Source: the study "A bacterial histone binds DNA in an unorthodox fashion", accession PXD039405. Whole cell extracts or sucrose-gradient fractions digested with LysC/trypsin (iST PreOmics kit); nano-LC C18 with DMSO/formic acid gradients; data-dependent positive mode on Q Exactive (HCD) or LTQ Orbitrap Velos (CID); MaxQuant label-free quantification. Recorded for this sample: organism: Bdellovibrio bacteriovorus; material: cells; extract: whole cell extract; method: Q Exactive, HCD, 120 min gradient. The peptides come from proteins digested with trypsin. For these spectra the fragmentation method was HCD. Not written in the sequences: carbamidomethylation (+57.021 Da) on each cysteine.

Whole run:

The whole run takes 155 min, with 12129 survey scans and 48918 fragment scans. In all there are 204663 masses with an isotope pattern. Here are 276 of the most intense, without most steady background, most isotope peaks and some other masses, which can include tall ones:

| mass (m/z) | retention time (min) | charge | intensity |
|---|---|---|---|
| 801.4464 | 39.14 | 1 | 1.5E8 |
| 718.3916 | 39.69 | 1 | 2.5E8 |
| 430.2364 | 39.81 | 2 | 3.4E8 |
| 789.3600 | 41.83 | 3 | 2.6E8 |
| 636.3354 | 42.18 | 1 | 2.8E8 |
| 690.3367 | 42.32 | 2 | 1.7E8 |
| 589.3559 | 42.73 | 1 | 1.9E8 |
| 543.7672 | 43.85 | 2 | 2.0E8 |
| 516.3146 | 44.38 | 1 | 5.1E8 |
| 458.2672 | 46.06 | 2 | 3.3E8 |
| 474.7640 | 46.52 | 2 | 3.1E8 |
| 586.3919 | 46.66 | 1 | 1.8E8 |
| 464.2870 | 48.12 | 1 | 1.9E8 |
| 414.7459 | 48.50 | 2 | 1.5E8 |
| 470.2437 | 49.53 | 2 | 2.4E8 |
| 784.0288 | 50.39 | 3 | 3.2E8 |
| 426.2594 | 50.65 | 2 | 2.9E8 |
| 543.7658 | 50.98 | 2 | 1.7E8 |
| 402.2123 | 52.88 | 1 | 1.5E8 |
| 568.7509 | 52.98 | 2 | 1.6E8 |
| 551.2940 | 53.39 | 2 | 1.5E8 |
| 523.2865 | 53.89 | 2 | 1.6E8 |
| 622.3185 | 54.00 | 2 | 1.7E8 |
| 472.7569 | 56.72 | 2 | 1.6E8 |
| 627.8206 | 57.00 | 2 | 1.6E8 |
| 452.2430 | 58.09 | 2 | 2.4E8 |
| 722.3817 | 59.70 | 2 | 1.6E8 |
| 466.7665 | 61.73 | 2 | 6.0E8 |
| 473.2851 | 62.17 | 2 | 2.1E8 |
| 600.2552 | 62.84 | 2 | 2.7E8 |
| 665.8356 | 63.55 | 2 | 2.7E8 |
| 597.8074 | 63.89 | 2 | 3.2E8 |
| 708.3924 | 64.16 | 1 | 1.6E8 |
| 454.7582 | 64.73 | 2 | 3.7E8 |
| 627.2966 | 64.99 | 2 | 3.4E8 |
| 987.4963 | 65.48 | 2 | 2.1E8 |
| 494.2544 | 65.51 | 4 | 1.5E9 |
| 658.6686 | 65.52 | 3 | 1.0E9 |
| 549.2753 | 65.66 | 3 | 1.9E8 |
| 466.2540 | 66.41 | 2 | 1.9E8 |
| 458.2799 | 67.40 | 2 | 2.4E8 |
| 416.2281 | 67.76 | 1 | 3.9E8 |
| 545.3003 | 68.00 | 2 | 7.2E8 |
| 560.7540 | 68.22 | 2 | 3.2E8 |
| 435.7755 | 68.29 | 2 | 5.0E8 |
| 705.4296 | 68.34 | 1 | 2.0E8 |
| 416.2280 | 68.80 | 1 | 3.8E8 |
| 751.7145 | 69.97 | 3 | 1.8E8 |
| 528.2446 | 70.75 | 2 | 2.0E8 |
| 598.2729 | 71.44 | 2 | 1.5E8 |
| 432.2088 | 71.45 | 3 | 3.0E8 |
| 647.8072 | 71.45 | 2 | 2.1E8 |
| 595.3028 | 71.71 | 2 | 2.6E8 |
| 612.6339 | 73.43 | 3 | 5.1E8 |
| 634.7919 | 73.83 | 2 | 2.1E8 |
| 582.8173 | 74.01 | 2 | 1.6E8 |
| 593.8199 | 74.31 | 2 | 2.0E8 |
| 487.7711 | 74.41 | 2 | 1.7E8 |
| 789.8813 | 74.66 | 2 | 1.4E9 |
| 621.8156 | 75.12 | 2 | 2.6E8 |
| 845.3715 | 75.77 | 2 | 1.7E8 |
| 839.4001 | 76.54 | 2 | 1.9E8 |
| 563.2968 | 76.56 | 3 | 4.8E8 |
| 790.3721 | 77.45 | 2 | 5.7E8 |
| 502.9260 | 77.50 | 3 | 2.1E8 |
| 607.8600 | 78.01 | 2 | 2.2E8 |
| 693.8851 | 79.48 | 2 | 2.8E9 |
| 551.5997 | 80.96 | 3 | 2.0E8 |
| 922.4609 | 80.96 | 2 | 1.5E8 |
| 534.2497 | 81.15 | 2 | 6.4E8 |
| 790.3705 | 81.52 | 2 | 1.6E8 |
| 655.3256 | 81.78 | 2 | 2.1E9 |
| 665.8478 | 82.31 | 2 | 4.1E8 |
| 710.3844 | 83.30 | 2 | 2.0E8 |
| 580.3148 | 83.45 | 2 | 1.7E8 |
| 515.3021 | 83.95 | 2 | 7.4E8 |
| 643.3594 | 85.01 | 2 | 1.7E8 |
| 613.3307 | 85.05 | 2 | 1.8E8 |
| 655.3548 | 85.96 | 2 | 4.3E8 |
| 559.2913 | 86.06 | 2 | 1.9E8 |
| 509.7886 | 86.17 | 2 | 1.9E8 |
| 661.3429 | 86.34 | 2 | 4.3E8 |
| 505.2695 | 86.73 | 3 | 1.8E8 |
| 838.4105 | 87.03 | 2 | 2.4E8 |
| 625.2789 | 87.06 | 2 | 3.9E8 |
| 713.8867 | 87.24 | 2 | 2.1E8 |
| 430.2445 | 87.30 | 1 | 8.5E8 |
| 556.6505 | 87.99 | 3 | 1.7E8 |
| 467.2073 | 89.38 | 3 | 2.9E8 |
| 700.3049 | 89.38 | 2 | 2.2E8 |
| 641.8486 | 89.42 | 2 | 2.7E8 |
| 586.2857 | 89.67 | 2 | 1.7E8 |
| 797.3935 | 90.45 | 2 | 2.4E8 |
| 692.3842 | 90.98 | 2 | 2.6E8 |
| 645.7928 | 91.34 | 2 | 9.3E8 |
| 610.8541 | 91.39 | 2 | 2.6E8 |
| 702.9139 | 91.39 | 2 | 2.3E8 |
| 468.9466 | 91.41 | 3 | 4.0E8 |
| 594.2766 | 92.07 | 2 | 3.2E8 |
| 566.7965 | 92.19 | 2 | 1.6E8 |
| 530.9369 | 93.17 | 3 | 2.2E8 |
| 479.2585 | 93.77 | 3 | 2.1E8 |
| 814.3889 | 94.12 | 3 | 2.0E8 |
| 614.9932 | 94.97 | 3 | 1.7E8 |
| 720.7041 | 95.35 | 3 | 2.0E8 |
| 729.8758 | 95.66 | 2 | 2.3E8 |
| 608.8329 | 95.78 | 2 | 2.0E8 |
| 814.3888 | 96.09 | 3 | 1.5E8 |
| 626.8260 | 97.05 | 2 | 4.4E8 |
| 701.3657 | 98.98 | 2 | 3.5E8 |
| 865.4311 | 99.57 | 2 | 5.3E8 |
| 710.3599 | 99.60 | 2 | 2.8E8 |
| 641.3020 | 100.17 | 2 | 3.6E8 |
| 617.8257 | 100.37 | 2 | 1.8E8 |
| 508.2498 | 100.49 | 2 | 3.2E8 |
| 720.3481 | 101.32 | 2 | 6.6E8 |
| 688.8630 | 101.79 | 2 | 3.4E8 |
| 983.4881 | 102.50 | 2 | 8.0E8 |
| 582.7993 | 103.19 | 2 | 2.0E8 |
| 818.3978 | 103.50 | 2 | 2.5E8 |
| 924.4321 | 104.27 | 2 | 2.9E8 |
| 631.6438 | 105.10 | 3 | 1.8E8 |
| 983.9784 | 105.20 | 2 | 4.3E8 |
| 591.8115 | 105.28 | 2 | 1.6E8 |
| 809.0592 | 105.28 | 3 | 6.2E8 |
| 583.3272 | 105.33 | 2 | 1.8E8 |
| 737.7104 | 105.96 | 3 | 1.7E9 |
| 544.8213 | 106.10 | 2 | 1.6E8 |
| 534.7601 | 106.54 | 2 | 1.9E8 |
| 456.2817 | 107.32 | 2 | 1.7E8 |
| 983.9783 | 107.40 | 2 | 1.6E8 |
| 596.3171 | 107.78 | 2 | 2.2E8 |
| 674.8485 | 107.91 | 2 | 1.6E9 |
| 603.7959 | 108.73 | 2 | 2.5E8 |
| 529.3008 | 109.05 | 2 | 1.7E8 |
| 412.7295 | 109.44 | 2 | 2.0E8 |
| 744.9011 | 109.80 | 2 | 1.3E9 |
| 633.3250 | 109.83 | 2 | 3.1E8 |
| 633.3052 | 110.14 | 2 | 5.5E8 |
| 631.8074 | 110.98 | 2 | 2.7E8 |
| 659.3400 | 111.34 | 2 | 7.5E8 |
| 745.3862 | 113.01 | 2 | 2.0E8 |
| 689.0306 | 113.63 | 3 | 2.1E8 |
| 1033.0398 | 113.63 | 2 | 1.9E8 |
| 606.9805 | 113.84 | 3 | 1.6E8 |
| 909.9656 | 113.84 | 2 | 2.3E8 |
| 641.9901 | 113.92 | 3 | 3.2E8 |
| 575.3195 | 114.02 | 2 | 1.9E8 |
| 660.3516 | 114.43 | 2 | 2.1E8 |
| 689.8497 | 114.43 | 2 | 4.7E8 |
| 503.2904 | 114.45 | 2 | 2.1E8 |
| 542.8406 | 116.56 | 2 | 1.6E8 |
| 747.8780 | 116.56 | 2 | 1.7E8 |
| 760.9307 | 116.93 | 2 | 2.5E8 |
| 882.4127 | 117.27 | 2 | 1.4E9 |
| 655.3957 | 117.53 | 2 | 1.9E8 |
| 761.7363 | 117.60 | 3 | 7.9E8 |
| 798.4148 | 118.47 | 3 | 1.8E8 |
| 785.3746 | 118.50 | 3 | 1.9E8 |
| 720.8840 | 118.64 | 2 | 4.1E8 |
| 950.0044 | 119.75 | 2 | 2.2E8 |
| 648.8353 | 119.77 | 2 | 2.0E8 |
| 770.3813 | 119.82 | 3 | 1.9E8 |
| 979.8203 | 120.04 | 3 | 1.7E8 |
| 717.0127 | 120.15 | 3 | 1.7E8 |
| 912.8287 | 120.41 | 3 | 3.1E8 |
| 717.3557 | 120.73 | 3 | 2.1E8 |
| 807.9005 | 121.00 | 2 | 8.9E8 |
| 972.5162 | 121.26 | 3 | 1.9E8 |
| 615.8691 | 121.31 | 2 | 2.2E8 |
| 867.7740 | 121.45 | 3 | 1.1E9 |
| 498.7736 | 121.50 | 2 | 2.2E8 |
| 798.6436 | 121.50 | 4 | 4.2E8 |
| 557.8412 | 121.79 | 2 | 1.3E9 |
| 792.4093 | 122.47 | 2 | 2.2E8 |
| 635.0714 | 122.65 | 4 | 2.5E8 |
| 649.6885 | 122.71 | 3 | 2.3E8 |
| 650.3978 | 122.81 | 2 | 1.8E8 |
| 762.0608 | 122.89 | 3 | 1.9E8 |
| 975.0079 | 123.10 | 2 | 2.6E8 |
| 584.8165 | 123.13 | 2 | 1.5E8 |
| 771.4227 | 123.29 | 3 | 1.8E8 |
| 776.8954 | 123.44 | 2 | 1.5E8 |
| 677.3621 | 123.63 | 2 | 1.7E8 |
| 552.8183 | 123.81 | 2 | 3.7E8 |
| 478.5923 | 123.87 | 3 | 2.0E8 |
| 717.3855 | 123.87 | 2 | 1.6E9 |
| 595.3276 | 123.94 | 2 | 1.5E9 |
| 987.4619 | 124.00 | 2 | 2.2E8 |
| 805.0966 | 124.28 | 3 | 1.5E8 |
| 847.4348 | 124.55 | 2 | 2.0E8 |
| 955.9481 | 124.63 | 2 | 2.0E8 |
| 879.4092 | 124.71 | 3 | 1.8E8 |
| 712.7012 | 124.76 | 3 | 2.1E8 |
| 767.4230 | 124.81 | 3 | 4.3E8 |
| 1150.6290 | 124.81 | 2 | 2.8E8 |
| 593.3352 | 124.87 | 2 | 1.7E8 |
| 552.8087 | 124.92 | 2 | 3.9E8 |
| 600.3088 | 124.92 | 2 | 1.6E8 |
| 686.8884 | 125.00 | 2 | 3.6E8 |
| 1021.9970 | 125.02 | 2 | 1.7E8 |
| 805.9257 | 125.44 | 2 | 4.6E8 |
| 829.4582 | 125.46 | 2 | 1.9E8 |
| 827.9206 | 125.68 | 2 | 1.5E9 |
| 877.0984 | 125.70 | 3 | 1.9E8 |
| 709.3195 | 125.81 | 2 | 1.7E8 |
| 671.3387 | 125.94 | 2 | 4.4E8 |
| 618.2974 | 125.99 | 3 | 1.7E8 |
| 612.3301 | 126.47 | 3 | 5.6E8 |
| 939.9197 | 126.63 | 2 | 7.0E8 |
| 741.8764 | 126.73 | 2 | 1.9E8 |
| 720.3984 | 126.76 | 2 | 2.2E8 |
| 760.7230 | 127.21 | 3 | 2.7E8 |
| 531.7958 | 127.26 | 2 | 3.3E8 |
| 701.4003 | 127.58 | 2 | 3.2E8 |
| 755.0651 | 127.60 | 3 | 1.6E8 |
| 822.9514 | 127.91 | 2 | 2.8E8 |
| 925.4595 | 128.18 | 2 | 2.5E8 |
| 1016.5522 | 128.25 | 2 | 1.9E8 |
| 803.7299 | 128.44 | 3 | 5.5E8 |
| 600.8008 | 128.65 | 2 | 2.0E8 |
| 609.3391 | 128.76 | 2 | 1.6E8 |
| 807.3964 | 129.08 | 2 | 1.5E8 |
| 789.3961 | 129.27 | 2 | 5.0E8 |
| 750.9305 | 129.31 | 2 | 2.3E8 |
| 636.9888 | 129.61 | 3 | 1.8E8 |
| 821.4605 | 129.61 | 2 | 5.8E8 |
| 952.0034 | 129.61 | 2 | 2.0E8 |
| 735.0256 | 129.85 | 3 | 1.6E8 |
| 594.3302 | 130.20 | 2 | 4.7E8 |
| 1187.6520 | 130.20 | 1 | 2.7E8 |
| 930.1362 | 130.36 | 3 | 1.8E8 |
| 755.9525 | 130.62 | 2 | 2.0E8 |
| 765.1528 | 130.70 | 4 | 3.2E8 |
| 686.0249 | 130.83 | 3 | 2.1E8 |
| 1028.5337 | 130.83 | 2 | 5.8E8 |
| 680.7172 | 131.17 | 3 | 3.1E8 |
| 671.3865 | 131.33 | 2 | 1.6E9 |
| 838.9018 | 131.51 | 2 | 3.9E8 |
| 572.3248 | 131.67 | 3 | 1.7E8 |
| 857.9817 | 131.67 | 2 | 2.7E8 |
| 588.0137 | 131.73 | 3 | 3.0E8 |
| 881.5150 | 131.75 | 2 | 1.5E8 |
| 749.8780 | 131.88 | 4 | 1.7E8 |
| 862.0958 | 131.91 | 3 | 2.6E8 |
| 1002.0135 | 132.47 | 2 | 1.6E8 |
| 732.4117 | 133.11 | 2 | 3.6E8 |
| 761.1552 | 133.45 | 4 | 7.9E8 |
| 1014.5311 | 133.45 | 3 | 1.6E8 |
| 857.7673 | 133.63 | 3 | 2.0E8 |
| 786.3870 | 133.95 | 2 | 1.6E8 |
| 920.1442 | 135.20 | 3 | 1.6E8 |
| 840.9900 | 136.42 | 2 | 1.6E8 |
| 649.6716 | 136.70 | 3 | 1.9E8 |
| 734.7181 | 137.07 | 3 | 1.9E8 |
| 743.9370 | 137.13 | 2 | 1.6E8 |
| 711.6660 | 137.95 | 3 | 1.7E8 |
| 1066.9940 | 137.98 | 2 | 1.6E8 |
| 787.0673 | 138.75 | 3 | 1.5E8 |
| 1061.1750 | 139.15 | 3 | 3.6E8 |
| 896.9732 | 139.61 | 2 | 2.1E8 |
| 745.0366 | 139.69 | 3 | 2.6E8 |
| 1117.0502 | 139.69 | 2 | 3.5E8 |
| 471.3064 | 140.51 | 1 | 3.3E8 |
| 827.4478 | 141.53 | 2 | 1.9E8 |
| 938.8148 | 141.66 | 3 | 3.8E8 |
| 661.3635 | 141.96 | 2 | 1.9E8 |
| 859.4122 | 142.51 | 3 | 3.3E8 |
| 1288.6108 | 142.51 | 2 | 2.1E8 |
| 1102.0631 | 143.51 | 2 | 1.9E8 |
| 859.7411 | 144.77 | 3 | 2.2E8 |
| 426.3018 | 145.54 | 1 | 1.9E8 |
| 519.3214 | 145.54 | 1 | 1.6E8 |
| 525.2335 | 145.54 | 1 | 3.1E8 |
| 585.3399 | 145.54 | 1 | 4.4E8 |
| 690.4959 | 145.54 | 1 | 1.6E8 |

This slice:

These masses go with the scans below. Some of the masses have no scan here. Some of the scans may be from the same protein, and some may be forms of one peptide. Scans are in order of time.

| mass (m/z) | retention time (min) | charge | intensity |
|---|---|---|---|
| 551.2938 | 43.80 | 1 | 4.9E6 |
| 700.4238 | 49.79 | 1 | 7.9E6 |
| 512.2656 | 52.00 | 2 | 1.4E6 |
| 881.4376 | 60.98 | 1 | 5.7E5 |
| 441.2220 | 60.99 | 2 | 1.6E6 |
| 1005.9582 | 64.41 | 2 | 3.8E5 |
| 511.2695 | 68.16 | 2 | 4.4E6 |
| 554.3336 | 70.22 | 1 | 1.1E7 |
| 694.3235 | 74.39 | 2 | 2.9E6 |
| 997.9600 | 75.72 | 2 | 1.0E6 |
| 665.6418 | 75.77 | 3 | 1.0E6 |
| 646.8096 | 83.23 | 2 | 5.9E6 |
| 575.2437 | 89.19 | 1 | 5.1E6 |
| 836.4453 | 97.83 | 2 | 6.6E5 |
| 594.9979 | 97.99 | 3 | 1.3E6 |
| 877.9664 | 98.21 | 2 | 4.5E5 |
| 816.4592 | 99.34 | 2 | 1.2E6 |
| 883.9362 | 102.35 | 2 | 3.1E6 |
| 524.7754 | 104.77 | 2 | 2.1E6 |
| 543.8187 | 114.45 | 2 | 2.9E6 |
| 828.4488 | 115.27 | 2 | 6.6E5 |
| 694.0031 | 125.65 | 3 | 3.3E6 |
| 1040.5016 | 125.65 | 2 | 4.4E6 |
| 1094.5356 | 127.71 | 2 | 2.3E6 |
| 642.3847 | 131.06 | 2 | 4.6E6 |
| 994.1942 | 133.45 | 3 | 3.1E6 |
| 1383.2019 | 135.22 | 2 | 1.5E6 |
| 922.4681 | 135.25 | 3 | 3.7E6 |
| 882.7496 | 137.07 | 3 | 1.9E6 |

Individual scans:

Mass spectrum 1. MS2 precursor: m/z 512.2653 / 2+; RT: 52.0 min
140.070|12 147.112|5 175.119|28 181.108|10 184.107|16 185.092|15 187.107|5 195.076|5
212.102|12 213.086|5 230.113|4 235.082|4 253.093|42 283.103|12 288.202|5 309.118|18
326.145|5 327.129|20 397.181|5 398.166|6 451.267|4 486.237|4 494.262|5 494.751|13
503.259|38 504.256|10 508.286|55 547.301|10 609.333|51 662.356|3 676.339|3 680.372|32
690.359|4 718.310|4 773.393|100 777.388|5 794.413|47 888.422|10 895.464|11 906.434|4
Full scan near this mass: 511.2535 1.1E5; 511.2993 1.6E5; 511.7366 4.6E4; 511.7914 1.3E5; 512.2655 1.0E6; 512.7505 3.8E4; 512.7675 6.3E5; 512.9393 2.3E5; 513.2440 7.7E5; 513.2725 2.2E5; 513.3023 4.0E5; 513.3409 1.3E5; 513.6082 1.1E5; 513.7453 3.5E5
Call: QTNATGYLR
Conf.: 99%
Source protein: Uncharacterized protein (Bd1580, Q6MMP6)
Peak labels:
y1 175.119
b2-H2O 212.102
b2-NH3 213.086
b2 230.113
y2 288.202
b3-H2O 326.145
b3-NH3 327.129
b4-H2O 397.181
b4-NH3 398.166
y3 451.267
prec-H2O++ 503.259
y4 508.286
y5 609.333
y6-H2O 662.356
y6 680.372
b7-H2O 718.310
y7-NH3 777.388
y7 794.413
y8 895.464
Looks chimeric with: HDPESWVR [z=2] - b2 253.093, y4 547.301, y5 676.339, y6 773.393, y7 888.422

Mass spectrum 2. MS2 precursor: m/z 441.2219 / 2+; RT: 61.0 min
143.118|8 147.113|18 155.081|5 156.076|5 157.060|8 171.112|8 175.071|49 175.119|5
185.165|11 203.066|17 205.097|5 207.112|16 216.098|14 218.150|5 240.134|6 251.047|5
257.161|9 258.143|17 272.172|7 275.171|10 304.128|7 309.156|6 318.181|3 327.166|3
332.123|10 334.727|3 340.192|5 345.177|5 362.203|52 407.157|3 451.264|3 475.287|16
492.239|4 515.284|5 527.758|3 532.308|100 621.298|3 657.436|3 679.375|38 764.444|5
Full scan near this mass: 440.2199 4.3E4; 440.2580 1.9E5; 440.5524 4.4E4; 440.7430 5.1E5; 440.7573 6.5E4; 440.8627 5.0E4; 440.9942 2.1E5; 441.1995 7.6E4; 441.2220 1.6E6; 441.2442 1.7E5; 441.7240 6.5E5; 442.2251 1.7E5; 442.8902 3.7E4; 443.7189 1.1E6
Call: DSFGISQK
Conf.: 99%
Source protein: Uncharacterized protein (Bd1580, Q6MMP6)
Peak labels:
internal GI-CO 143.118
y1 147.113
internal GI 171.112
a2 175.071
b2 203.066
internal FG 205.097
internal SQ 216.098
y2-H2O 257.161
y2-NH3 258.143
y2 275.171
internal FGI 318.181
b3-H2O 332.123
y6++ 340.192
y3-NH3 345.177
y3 362.203
b4 407.157
y4 475.287
y5-NH3 515.284
y5 532.308
y6 679.375

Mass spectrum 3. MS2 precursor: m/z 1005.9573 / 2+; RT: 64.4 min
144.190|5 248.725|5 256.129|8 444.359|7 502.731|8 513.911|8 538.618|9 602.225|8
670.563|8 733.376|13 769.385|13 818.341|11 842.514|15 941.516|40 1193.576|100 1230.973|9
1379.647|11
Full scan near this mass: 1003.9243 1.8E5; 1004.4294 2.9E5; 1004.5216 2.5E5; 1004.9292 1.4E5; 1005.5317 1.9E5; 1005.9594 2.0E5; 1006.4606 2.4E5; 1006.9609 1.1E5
Call: APSAM(ox)SADAPPETPEEAAPR
Conf.: 60%
Other contenders: none of these (confidence 40%)
Source protein: Uncharacterized protein (Bd1580, Q6MMP6), if the peptide is right
Peak labels:
b3 256.129
y7 769.385
b9 818.341
y11 1193.576
y13 1379.647

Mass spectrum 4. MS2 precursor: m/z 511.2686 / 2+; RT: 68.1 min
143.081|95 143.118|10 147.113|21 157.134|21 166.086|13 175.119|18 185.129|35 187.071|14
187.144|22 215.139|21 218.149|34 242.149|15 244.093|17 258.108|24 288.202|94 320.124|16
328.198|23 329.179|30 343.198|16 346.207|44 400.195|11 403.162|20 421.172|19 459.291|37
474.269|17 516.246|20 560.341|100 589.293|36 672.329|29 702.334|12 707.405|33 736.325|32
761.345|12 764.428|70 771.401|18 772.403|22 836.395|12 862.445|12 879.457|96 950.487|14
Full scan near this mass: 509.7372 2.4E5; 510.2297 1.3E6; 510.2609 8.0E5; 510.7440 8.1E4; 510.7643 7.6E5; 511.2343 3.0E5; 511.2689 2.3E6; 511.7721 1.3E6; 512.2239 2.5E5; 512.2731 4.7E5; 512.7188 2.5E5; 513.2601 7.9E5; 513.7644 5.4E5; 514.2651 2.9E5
Call: AADGFTLQAK
Conf.: 99%
Source protein: Uncharacterized protein (Bd1580, Q6MMP6)
Peak labels:
b2 143.081
y1 147.113
internal AD 187.071
internal TL-CO 187.144
internal TL 215.139
y2 218.149
internal LQ 242.149
internal ADG 244.093
b3 258.108
internal DGF 320.124
y3-H2O 328.198
y3-NH3 329.179
internal TLQ 343.198
y3 346.207
internal DGFT 421.172
y4 459.291
y5 560.341
y6 707.405
y7 764.428
y8 879.457
y9 950.487

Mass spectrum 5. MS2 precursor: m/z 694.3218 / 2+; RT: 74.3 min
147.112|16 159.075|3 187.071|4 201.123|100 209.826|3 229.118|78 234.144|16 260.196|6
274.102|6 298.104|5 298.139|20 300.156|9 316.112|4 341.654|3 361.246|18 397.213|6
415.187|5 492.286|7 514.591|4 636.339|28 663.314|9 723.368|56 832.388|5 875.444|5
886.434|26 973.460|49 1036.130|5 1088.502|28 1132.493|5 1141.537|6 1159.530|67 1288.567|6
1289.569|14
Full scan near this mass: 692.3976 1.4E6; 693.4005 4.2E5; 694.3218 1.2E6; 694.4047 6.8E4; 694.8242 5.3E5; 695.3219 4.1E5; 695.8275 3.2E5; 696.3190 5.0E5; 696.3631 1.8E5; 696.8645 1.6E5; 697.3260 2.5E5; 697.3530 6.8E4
Call: VEADSYSGSMTLK
Conf.: 99%
Source protein: DUF4097 domain-containing protein (Bd2093, Q6MLC0)
Peak labels:
y1 147.112
internal AD-CO 159.075
internal AD 187.071
a2 201.123
b2 229.118
y2 260.196
internal ADS 274.102
internal EAD-H2O 298.104
b3 300.156
internal EAD 316.112
y3 361.246
b4 415.187
y4 492.286
y6 636.339
y7 723.368
y8 886.434
y9 973.460
y10 1088.502
y11-H2O 1141.537
y11 1159.530
y12 1288.567

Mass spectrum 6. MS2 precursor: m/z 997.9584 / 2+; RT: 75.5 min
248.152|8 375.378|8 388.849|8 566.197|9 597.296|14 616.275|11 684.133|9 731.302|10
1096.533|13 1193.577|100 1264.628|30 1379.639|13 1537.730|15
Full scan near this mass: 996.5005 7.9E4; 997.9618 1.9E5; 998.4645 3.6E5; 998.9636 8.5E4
Call: APSAMSADAPPETPEEAAPR
Conf.: 90%
Source protein: Uncharacterized protein (Bd1580, Q6MMP6)
Peak labels:
y11++ 597.296
b7 616.275
b8 731.302
y10 1096.533
y11 1193.577
y12 1264.628
y13 1379.639
y15 1537.730

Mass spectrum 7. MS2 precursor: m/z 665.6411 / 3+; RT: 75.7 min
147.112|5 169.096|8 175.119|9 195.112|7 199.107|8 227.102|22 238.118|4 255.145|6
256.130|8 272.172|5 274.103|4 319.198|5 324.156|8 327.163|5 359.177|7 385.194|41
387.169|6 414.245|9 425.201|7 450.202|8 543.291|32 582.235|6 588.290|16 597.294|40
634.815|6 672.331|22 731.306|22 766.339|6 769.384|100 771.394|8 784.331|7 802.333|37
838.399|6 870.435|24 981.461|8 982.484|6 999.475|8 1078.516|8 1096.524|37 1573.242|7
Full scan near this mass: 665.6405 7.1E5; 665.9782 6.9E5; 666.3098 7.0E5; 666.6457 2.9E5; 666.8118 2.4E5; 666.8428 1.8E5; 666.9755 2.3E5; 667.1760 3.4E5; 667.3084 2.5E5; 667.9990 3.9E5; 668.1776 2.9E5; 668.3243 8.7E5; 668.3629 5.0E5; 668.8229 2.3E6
The same neutral mass as scan 6, in a different charge state and at about the same time. The peaks in common include scan 6's b8, y10 and y11++.
Call: APSAMSADAPPETPEEAAPR
Conf.: 99%
Source protein: Uncharacterized protein (Bd1580, Q6MMP6)
Peak labels:
b2 169.096
y1 175.119
internal PP 195.112
internal TP 199.107
internal PE 227.102
b3-H2O 238.118
y2-NH3 255.145
b3 256.130
y2 272.172
internal SAD 274.103
internal PPE 324.156
b4 327.163
y7++ 385.194
internal PSAM 387.169
y4 414.245
internal PPET 425.201
y5 543.291
y11-H2O++ 588.290
y11++ 597.294
y6 672.331
b8 731.306
y7 769.384
b9-H2O 784.331
b9 802.333
y8 870.435
y9-H2O 981.461
y9 999.475
y10-H2O 1078.516
y10 1096.524

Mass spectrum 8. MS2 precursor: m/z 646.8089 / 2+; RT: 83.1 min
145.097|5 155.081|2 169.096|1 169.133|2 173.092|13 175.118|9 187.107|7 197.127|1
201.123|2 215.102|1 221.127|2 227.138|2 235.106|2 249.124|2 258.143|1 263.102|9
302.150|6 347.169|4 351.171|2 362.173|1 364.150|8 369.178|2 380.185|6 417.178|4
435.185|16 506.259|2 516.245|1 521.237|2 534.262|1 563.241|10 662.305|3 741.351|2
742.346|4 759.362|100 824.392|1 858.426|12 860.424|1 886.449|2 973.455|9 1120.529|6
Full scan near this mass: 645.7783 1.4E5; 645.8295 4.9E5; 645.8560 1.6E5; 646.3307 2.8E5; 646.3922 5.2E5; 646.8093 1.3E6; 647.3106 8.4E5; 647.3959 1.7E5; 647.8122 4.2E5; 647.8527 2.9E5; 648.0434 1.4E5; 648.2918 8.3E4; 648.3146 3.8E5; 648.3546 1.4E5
Call: ATFDVPVSEGDR
Conf.: 99%
Source protein: DUF4097 domain-containing protein (Bd2093, Q6MLC0)
Peak labels:
a2 145.097
b2-H2O 155.081
internal VS-H2O 169.096
internal VP-CO 169.133
b2 173.092
y1 175.118
internal VS 187.107
internal VP 197.127
internal DV 215.102
internal TF-CO 221.127
internal FD-CO 235.106
internal TF 249.124
internal FD 263.102
b3-H2O 302.150
y3 347.169
internal FDV 362.173
internal TFD 364.150
y7++ 380.185
b4-H2O 417.178
b4 435.185
a5 506.259
b5-H2O 516.245
b5 534.262
y5 563.241
y6 662.305
y7-H2O 741.351
y7-NH3 742.346
y7 759.362
y8 858.426
y9 973.455
y10 1120.529

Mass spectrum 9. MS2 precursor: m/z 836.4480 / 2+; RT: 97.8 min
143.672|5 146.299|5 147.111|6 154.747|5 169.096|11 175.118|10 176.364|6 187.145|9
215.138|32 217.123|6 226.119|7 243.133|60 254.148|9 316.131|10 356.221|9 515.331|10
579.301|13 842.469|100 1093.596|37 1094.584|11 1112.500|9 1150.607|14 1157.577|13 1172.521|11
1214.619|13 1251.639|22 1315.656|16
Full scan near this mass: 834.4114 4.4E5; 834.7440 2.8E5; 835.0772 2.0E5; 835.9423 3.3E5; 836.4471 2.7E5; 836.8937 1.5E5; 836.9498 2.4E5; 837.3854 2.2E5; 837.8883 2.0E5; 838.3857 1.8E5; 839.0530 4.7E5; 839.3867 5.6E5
Call: IEITGPAM(ox)PTEVQLR selected as M+1
Conf.: 99%
Source protein: DUF4097 domain-containing protein (Bd2093, Q6MLC0)
Peak labels:
internal PA 169.096
y1 175.118
a2 215.138
internal GPA 226.119
b2 243.133
internal PAM(ox) 316.131
b3 356.221
y4 515.331
y10++ 579.301
y7 842.469
y10-CH4SO 1093.596
y10 1157.577
y11 1214.619
y12 1315.656

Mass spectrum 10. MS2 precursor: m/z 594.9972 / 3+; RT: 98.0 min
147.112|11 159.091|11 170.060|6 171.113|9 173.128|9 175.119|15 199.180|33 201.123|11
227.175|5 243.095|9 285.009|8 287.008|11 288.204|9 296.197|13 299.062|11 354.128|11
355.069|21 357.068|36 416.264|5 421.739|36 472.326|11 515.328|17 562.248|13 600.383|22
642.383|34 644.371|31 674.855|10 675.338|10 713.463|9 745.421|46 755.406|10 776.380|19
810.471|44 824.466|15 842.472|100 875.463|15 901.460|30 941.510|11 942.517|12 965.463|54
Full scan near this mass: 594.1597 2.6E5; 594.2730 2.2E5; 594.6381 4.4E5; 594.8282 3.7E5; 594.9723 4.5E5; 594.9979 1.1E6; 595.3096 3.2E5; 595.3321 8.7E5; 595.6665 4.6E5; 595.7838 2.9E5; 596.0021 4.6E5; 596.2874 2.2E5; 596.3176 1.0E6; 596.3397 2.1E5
Call: KIEITGPAMPTEVQLR
Conf.: 99%
Source protein: DUF4097 domain-containing protein (Bd2093, Q6MLC0)
Peak labels:
y1 175.119
y2 288.204
y3 416.264
y7++ 421.739
y4 515.328
b6 642.383
y5 644.371
y6 745.421
b8 810.471
y7-H2O 824.466
y7 842.472
b9 941.510
b9 iso1 942.517

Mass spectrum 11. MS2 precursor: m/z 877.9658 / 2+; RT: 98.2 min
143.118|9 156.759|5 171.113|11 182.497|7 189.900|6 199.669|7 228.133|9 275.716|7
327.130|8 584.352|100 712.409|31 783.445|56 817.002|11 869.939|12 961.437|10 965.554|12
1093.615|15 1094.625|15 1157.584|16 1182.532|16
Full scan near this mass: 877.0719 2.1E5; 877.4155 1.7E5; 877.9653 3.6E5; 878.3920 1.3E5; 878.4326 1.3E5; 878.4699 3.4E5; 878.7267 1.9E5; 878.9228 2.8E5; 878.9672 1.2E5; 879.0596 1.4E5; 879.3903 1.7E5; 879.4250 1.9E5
Call: GLEAQVQM(ox)VAQPGAALR
Conf.: 90%
Source protein: DUF4097 domain-containing protein (Bd2093, Q6MLC0)
Peak labels:
a2 143.118
b2 171.113
internal QV 228.133
y6 584.352
y7 712.409
y8 783.445
y10-CH4SO 965.554
y11-CH4SO 1093.615
y11-CH4SO iso1 1094.625

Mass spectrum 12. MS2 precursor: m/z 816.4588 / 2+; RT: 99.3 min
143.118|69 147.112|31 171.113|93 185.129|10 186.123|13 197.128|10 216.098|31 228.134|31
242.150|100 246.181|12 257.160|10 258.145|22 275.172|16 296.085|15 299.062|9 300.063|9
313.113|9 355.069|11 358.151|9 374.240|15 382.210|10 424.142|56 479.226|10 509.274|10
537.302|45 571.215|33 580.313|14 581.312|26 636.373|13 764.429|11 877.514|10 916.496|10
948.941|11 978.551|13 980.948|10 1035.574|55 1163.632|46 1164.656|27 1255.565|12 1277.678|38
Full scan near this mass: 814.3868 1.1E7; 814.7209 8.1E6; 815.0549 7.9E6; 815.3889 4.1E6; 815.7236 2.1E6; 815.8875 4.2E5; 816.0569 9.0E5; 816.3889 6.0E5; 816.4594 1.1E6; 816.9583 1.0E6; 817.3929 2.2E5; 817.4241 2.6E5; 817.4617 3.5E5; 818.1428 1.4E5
Call: VAALNGAGTLQVYVQK
Conf.: 99%
Source protein: DUF4097 domain-containing protein (Bd2093, Q6MLC0)
Peak labels:
a2 143.118
y1 147.112
b2 171.113
internal AL 185.129
internal LN 228.134
b3 242.150
y2-H2O 257.160
y2-NH3 258.145
y2 275.172
y3 374.240
b6-NH3 509.274
y4 537.302
b7-NH3 580.313
y5 636.373
y6 764.429
y7 877.514
y8 978.551
y9 1035.574
y11 1163.632
y12 1277.678

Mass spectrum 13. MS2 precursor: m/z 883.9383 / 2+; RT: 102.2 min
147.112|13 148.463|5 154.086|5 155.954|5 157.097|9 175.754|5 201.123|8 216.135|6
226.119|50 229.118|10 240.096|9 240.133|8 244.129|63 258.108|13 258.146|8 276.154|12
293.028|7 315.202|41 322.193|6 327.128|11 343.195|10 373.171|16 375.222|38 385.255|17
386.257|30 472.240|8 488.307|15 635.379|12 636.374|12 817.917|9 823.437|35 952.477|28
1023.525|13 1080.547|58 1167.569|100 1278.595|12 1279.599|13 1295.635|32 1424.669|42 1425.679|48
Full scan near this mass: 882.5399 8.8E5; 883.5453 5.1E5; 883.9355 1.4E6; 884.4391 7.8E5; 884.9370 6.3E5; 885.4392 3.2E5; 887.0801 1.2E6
Call: VSGVEQSGAEGMFIVEK
Conf.: 99%
Source protein: DUF4097 domain-containing protein (Bd2093, Q6MLC0)
Peak labels:
y1 147.112
internal GV 157.097
internal VE-CO 201.123
a3 216.135
b3-H2O 226.119
internal VE 229.118
internal EQ-H2O 240.096
b3 244.129
internal EQ 258.108
y2-H2O 258.146
y2 276.154
a4 315.202
b4 343.195
internal SGVE 373.171
y3 375.222
b5 472.240
y4 488.307
y5 635.379
y7 823.437
y8 952.477
y9 1023.525
y10 1080.547
y11 1167.569
y12-NH3 1278.595
y12-NH3 iso1 1279.599
y12 1295.635
y13 1424.669
y13 iso1 1425.679

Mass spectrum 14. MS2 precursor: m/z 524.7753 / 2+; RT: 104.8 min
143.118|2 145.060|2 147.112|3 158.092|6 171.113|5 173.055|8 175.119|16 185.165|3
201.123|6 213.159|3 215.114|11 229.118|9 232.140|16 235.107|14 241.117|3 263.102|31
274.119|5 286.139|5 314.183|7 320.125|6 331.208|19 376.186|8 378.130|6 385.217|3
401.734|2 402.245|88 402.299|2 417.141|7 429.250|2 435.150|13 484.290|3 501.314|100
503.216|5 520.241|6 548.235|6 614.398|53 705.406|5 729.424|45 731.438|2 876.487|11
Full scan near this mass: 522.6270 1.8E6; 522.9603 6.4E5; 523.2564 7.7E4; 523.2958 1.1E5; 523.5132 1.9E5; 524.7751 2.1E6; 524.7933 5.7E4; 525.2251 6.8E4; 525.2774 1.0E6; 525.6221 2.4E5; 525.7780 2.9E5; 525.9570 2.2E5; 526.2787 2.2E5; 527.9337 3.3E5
Call: GDFDLVAVGR
Conf.: 99%
Source protein: FMN oxidoreductase (Bd2664, Q6MJV4)
Peak labels:
internal VA-CO 143.118
a2 145.060
y1-NH3 158.092
internal VA 171.113
b2 173.055
y1 175.119
internal LV-CO 185.165
internal DL-CO 201.123
internal LV 213.159
y2-NH3 215.114
internal DL 229.118
y2 232.140
internal DF-CO 235.107
internal DF 263.102
y3-NH3 314.183
b3 320.125
y3 331.208
internal FDL 376.186
internal DFD 378.130
y4-NH3 385.217
y4 402.245
b4-H2O 417.141
b4 435.150
y5-NH3 484.290
y5 501.314
a5 520.241
b5 548.235
y6 614.398
y7 729.424
y8 876.487

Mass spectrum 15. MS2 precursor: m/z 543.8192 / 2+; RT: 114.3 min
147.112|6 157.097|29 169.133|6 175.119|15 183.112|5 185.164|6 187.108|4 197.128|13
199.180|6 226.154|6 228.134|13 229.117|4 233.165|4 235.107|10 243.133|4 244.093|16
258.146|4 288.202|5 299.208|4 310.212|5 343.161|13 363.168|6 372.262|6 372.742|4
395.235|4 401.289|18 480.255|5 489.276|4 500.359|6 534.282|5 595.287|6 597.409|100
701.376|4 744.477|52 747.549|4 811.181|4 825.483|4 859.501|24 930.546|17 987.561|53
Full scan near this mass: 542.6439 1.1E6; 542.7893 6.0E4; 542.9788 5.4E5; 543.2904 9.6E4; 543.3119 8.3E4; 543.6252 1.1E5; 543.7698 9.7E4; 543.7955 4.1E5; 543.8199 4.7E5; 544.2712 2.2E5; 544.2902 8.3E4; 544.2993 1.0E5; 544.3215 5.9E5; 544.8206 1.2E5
Call: VGADFPVILR
Conf.: 99%
Source protein: FMN oxidoreductase (Bd2664, Q6MJV4)
Peak labels:
b2 157.097
internal PV-CO 169.133
y1 175.119
internal PV 197.128
b3 228.134
internal GAD 244.093
y2 288.202
y5++ 299.208
internal PVI 310.212
b4 343.161
y6++ 372.742
y3 401.289
y4 500.359
y5 597.409
y6 744.477
y7 859.501
y8 930.546
y9 987.561

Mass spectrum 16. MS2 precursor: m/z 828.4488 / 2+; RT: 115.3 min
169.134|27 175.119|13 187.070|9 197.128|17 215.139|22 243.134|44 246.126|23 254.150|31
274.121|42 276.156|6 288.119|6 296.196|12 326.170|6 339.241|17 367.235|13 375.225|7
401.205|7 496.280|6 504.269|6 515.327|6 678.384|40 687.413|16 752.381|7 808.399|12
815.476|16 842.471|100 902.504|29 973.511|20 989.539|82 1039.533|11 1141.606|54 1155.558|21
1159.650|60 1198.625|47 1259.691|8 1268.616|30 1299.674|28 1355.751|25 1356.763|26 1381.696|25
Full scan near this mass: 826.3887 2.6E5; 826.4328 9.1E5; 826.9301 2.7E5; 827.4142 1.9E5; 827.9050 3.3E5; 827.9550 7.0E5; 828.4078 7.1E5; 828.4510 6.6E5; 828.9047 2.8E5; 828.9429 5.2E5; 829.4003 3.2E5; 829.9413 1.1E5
Call: IEITGPAMPTEVQLR selected as M+1
Conf.: 99%
Source protein: DUF4097 domain-containing protein (Bd2093, Q6MLC0)
Peak labels:
y1 175.119
a2 215.139
b2 243.134
internal EITG 401.205
b5-H2O 496.280
y4 515.327
y7 842.471
y8 973.511
y10 1141.606
y11 1198.625
y12 1299.674

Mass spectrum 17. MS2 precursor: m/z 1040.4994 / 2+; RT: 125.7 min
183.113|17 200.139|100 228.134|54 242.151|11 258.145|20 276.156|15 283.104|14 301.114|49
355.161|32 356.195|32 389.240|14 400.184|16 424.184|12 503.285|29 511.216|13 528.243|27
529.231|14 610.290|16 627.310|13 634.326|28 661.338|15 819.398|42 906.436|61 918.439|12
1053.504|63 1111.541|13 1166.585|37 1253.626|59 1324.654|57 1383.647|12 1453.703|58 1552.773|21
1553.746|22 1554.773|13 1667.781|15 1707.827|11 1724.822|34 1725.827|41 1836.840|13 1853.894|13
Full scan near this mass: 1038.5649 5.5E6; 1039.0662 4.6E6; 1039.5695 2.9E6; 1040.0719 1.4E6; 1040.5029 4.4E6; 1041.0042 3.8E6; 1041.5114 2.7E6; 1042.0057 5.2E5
Call: NIQGDVEASLFSGQMNIEK
Conf.: 90%
Source protein: DUF4097 domain-containing protein (Bd2093, Q6MLC0)
Peak labels:
a2 200.139
b2 228.134
internal IQ 242.151
y2-H2O 258.145
y2 276.156
internal QGD 301.114
b3 356.195
y3 389.240
internal QGDV 400.184
y4 503.285
b5-NH3 511.216
b5 528.243
b6-NH3 610.290
b6 627.310
y5 634.326
y7 819.398
y8 906.436
y17-NH3++ 918.439
y9 1053.504
y10 1166.585
y11 1253.626
y12 1324.654
y13 1453.703
y14 1552.773
y15 1667.781
y16 1724.822
y16 iso1 1725.827

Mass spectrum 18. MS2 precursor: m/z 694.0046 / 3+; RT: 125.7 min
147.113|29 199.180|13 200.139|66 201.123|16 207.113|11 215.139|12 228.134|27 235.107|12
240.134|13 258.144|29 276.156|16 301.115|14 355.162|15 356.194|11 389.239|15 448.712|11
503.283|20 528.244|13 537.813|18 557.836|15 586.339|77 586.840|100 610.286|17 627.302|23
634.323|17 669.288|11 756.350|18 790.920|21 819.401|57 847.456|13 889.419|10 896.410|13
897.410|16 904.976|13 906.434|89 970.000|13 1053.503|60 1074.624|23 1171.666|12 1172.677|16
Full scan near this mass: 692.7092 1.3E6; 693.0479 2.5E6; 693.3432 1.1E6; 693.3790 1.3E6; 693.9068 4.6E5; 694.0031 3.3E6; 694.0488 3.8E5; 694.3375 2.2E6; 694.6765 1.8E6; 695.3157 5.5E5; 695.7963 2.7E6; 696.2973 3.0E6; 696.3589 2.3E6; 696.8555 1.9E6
The same neutral mass as scan 17, at another charge and at about the same time. The peaks in common include that scan's b5, y2, y3, y4, y5, y7, y8 and y9.
Call: NIQGDVEASLFSGQMNIEK
Conf.: 99%
Source protein: DUF4097 domain-containing protein (Bd2093, Q6MLC0)
Peak labels:
y1 147.113
a2 200.139
internal SL 201.123
internal FS-CO 207.113
b2 228.134
internal FS 235.107
y2-H2O 258.144
y2 276.156
internal QGD 301.115
b3 356.194
y3 389.239
y4 503.283
b5 528.244
b6-NH3 610.286
y5 634.323
b7 756.350
y7 819.401
b9-H2O 896.410
y8 906.434
y9 1053.503

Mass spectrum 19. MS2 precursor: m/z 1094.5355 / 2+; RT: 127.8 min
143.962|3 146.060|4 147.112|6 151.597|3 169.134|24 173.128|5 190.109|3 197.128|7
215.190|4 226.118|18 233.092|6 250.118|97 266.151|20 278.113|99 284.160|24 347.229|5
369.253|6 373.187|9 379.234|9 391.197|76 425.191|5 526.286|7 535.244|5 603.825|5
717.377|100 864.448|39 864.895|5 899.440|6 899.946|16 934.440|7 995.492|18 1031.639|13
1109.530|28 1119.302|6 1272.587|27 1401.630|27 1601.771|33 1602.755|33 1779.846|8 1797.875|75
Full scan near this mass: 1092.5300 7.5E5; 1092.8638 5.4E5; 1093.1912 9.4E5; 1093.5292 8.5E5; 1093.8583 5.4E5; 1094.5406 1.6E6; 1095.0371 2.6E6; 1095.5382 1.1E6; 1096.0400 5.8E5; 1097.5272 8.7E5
Call: NYIPVSIEYNMFPASDTVK
Conf.: 99%
Source protein: Uncharacterized protein (Bd1580, Q6MMP6)
Peak labels:
y1 147.112
internal PV-CO 169.134
internal PV 197.128
a2 250.118
internal PVS-H2O 266.151
b2 278.113
internal PVS 284.160
y3 347.229
b3-H2O 373.187
b3 391.197
internal PVSIE 526.286
y7 717.377
y8 864.448
y16++ 899.440
y9 995.492
y10 1109.530
y11 1272.587
y12 1401.630
y16 1797.875

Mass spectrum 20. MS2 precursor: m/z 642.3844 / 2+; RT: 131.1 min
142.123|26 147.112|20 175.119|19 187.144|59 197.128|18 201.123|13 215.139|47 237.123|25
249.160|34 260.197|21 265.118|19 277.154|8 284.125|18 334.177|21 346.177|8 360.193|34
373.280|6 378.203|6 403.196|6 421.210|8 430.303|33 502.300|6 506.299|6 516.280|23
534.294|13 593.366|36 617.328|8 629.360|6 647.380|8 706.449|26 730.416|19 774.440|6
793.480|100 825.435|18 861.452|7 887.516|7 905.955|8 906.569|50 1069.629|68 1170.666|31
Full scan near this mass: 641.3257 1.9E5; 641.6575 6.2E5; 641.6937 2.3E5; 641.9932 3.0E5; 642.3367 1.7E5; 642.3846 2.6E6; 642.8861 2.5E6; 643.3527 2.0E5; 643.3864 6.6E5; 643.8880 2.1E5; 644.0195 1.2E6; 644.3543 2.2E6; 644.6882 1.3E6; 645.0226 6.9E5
Call: ITYLSLYGLLK
Conf.: 99%
Source protein: Uncharacterized protein (Bd1580, Q6MMP6)
Peak labels:
y1 147.112
a2 187.144
b2-H2O 197.128
internal LS 201.123
b2 215.139
internal TY-CO 237.123
internal YL-CO 249.160
y2 260.197
internal TY 265.118
internal YL 277.154
internal LYG 334.177
b3-H2O 360.193
y3 373.280
b3 378.203
internal SLYG 421.210
y4 430.303
y5 593.366
y6 706.449
y7 793.480
y8 906.569
y9 1069.629

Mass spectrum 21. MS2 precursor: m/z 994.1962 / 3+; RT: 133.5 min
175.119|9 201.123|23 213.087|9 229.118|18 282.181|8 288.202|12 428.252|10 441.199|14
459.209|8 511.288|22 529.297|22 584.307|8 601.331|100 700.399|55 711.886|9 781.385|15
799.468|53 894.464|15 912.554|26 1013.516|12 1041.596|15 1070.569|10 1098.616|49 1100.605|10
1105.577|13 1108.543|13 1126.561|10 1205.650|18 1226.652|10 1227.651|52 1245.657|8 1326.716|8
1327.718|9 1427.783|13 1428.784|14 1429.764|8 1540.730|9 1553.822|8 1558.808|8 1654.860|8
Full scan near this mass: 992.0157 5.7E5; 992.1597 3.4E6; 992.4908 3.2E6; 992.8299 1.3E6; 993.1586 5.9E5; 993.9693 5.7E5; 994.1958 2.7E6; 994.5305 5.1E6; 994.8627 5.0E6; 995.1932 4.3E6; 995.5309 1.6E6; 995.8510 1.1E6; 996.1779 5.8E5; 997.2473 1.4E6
Call: VSIQTPPGSGASLNLMTVEGEIVVPSELR
Conf.: 99%
Source protein: DUF4097 domain-containing protein (Bd2093, Q6MLC0)
Peak labels:
y1 175.119
internal SI 201.123
internal VE 229.118
b3-H2O 282.181
y2 288.202
b4 428.252
b5-H2O 511.288
b5 529.297
y5-NH3 584.307
y5 601.331
y6 700.399
y7 799.468
y26+++ 894.464
y8 912.554
y9 1041.596
y10 1098.616
y24++ 1226.652
y11 1227.651
y12 1326.716
y12 iso1 1327.718
y13 1427.783
y13 iso1 1428.784
b16 1553.822
y14 1558.808
b17 1654.860

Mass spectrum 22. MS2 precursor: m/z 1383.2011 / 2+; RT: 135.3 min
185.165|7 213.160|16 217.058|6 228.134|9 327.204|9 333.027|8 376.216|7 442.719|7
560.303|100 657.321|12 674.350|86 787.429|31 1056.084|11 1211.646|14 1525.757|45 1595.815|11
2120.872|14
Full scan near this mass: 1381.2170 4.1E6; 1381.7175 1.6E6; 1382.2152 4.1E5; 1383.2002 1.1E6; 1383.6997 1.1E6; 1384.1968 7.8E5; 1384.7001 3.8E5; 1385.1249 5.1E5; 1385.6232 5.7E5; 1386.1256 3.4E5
Call: VLINLDGDATEVGEEFYLINPSTQK
Conf.: 90%
Source protein: Uncharacterized protein (Bd1580, Q6MMP6)
Peak labels:
a2 185.165
b2 213.160
internal IN 228.134
y3 376.216
y5 560.303
y6-NH3 657.321
y6 674.350
y7 787.429
y13 1525.757

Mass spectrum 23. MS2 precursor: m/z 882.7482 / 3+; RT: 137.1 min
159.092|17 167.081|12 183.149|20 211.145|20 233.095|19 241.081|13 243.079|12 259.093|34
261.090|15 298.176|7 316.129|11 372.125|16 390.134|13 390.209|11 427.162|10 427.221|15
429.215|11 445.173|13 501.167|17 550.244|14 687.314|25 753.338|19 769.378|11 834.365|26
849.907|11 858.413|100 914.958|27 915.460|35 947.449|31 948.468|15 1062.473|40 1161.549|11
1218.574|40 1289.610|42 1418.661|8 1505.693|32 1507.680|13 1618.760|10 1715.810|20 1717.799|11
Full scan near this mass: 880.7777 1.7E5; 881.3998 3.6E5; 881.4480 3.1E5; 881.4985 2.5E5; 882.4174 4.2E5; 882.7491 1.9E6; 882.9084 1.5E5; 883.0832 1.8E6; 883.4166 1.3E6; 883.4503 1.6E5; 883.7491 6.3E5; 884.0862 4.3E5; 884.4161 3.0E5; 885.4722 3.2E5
Call: EMEEWLLPLSEAGVDIFHCSQR
Conf.: 99%
Source protein: FMN oxidoreductase (Bd2664, Q6MJV4)
Peak labels:
immonium W 159.092
internal LP-CO 183.149
internal LP 211.145
a2 233.095
internal EE-H2O 241.081
b2-H2O 243.079
internal EE 259.093
b2 261.090
internal PLS 298.176
internal EW 316.129
b3-H2O 372.125
b3 390.134
y3 390.209
internal EEW-H2O 427.162
internal PLSE 427.221
internal EWL 429.215
internal EEW 445.173
b4-H2O 501.167
y4 550.244
y13++ 753.338
y6 834.365
y15-NH3++ 849.907
y15++ 858.413
y16++ 914.958
y16++ iso1 915.460
y7 947.449
y8 1062.473
y9 1161.549
y10 1218.574
y11 1289.610
y12 1418.661
y13 1505.693
y14 1618.760
y15 1715.810

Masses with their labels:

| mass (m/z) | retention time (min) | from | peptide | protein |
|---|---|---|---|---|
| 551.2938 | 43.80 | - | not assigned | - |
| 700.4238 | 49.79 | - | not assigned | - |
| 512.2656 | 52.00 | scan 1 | QTNATGYLR | Uncharacterized protein (Q6MMP6) |
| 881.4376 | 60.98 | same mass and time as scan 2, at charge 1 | DSFGISQK | Uncharacterized protein (Q6MMP6) |
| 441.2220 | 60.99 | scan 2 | DSFGISQK | Uncharacterized protein (Q6MMP6) |
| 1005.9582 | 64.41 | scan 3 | APSAM(ox)SADAPPETPEEAAPR (uncertain) | Uncharacterized protein (Q6MMP6), if the peptide is right |
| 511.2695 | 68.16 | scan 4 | AADGFTLQAK | Uncharacterized protein (Q6MMP6) |
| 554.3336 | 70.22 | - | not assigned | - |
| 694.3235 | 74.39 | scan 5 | VEADSYSGSMTLK | DUF4097 domain-containing protein (Q6MLC0) |
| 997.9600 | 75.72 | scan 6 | APSAMSADAPPETPEEAAPR | Uncharacterized protein (Q6MMP6) |
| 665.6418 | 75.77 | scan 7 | APSAMSADAPPETPEEAAPR | Uncharacterized protein (Q6MMP6) |
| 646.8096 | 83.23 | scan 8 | ATFDVPVSEGDR | DUF4097 domain-containing protein (Q6MLC0) |
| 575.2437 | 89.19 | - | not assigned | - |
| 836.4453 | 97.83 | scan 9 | IEITGPAM(ox)PTEVQLR selected as M+1 | DUF4097 domain-containing protein (Q6MLC0) |
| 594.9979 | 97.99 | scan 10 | KIEITGPAMPTEVQLR | DUF4097 domain-containing protein (Q6MLC0) |
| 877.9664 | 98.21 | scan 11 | GLEAQVQM(ox)VAQPGAALR | DUF4097 domain-containing protein (Q6MLC0) |
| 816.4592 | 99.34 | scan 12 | VAALNGAGTLQVYVQK | DUF4097 domain-containing protein (Q6MLC0) |
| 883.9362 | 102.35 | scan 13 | VSGVEQSGAEGMFIVEK | DUF4097 domain-containing protein (Q6MLC0) |
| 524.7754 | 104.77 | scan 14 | GDFDLVAVGR | FMN oxidoreductase (Q6MJV4) |
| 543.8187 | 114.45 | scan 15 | VGADFPVILR | FMN oxidoreductase (Q6MJV4) |
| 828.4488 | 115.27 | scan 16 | IEITGPAMPTEVQLR selected as M+1 | DUF4097 domain-containing protein (Q6MLC0) |
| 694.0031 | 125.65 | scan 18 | NIQGDVEASLFSGQMNIEK | DUF4097 domain-containing protein (Q6MLC0) |
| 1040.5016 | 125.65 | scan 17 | NIQGDVEASLFSGQMNIEK | DUF4097 domain-containing protein (Q6MLC0) |
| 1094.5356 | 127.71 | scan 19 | NYIPVSIEYNMFPASDTVK | Uncharacterized protein (Q6MMP6) |
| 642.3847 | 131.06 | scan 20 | ITYLSLYGLLK | Uncharacterized protein (Q6MMP6) |
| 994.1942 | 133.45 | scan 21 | VSIQTPPGSGASLNLMTVEGEIVVPSELR | DUF4097 domain-containing protein (Q6MLC0) |
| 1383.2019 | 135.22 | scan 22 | VLINLDGDATEVGEEFYLINPSTQK | Uncharacterized protein (Q6MMP6) |
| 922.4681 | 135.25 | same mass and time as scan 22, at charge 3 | VLINLDGDATEVGEEFYLINPSTQK | Uncharacterized protein (Q6MMP6) |
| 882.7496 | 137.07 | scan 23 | EMEEWLLPLSEAGVDIFHCSQR | FMN oxidoreductase (Q6MJV4) |

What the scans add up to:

- Scans 1, 2, 4, 6, 7, 19, 20 and 22: 7 peptides of Uncharacterized protein (Bd1580, Q6MMP6). These scans cover residues 33-57, 81-119, 144-151, 207-217 and 271-289 of its 303 residues. Scan 3 may belong here too.
- Scans 5, 8, 9, 10, 11, 12, 13, 16, 17, 18 and 21: 9 peptides of DUF4097 domain-containing protein (Bd2093, Q6MLC0). These scans cover residues 26-37, 42-75, 106-121, 143-158, 170-201 and 270-298 of its 333 residues.
- Scans 14, 15 and 23: 3 peptides of FMN oxidoreductase (Bd2664, Q6MJV4). These scans cover residues 203-212, 231-252 and 315-324 of its 356 residues.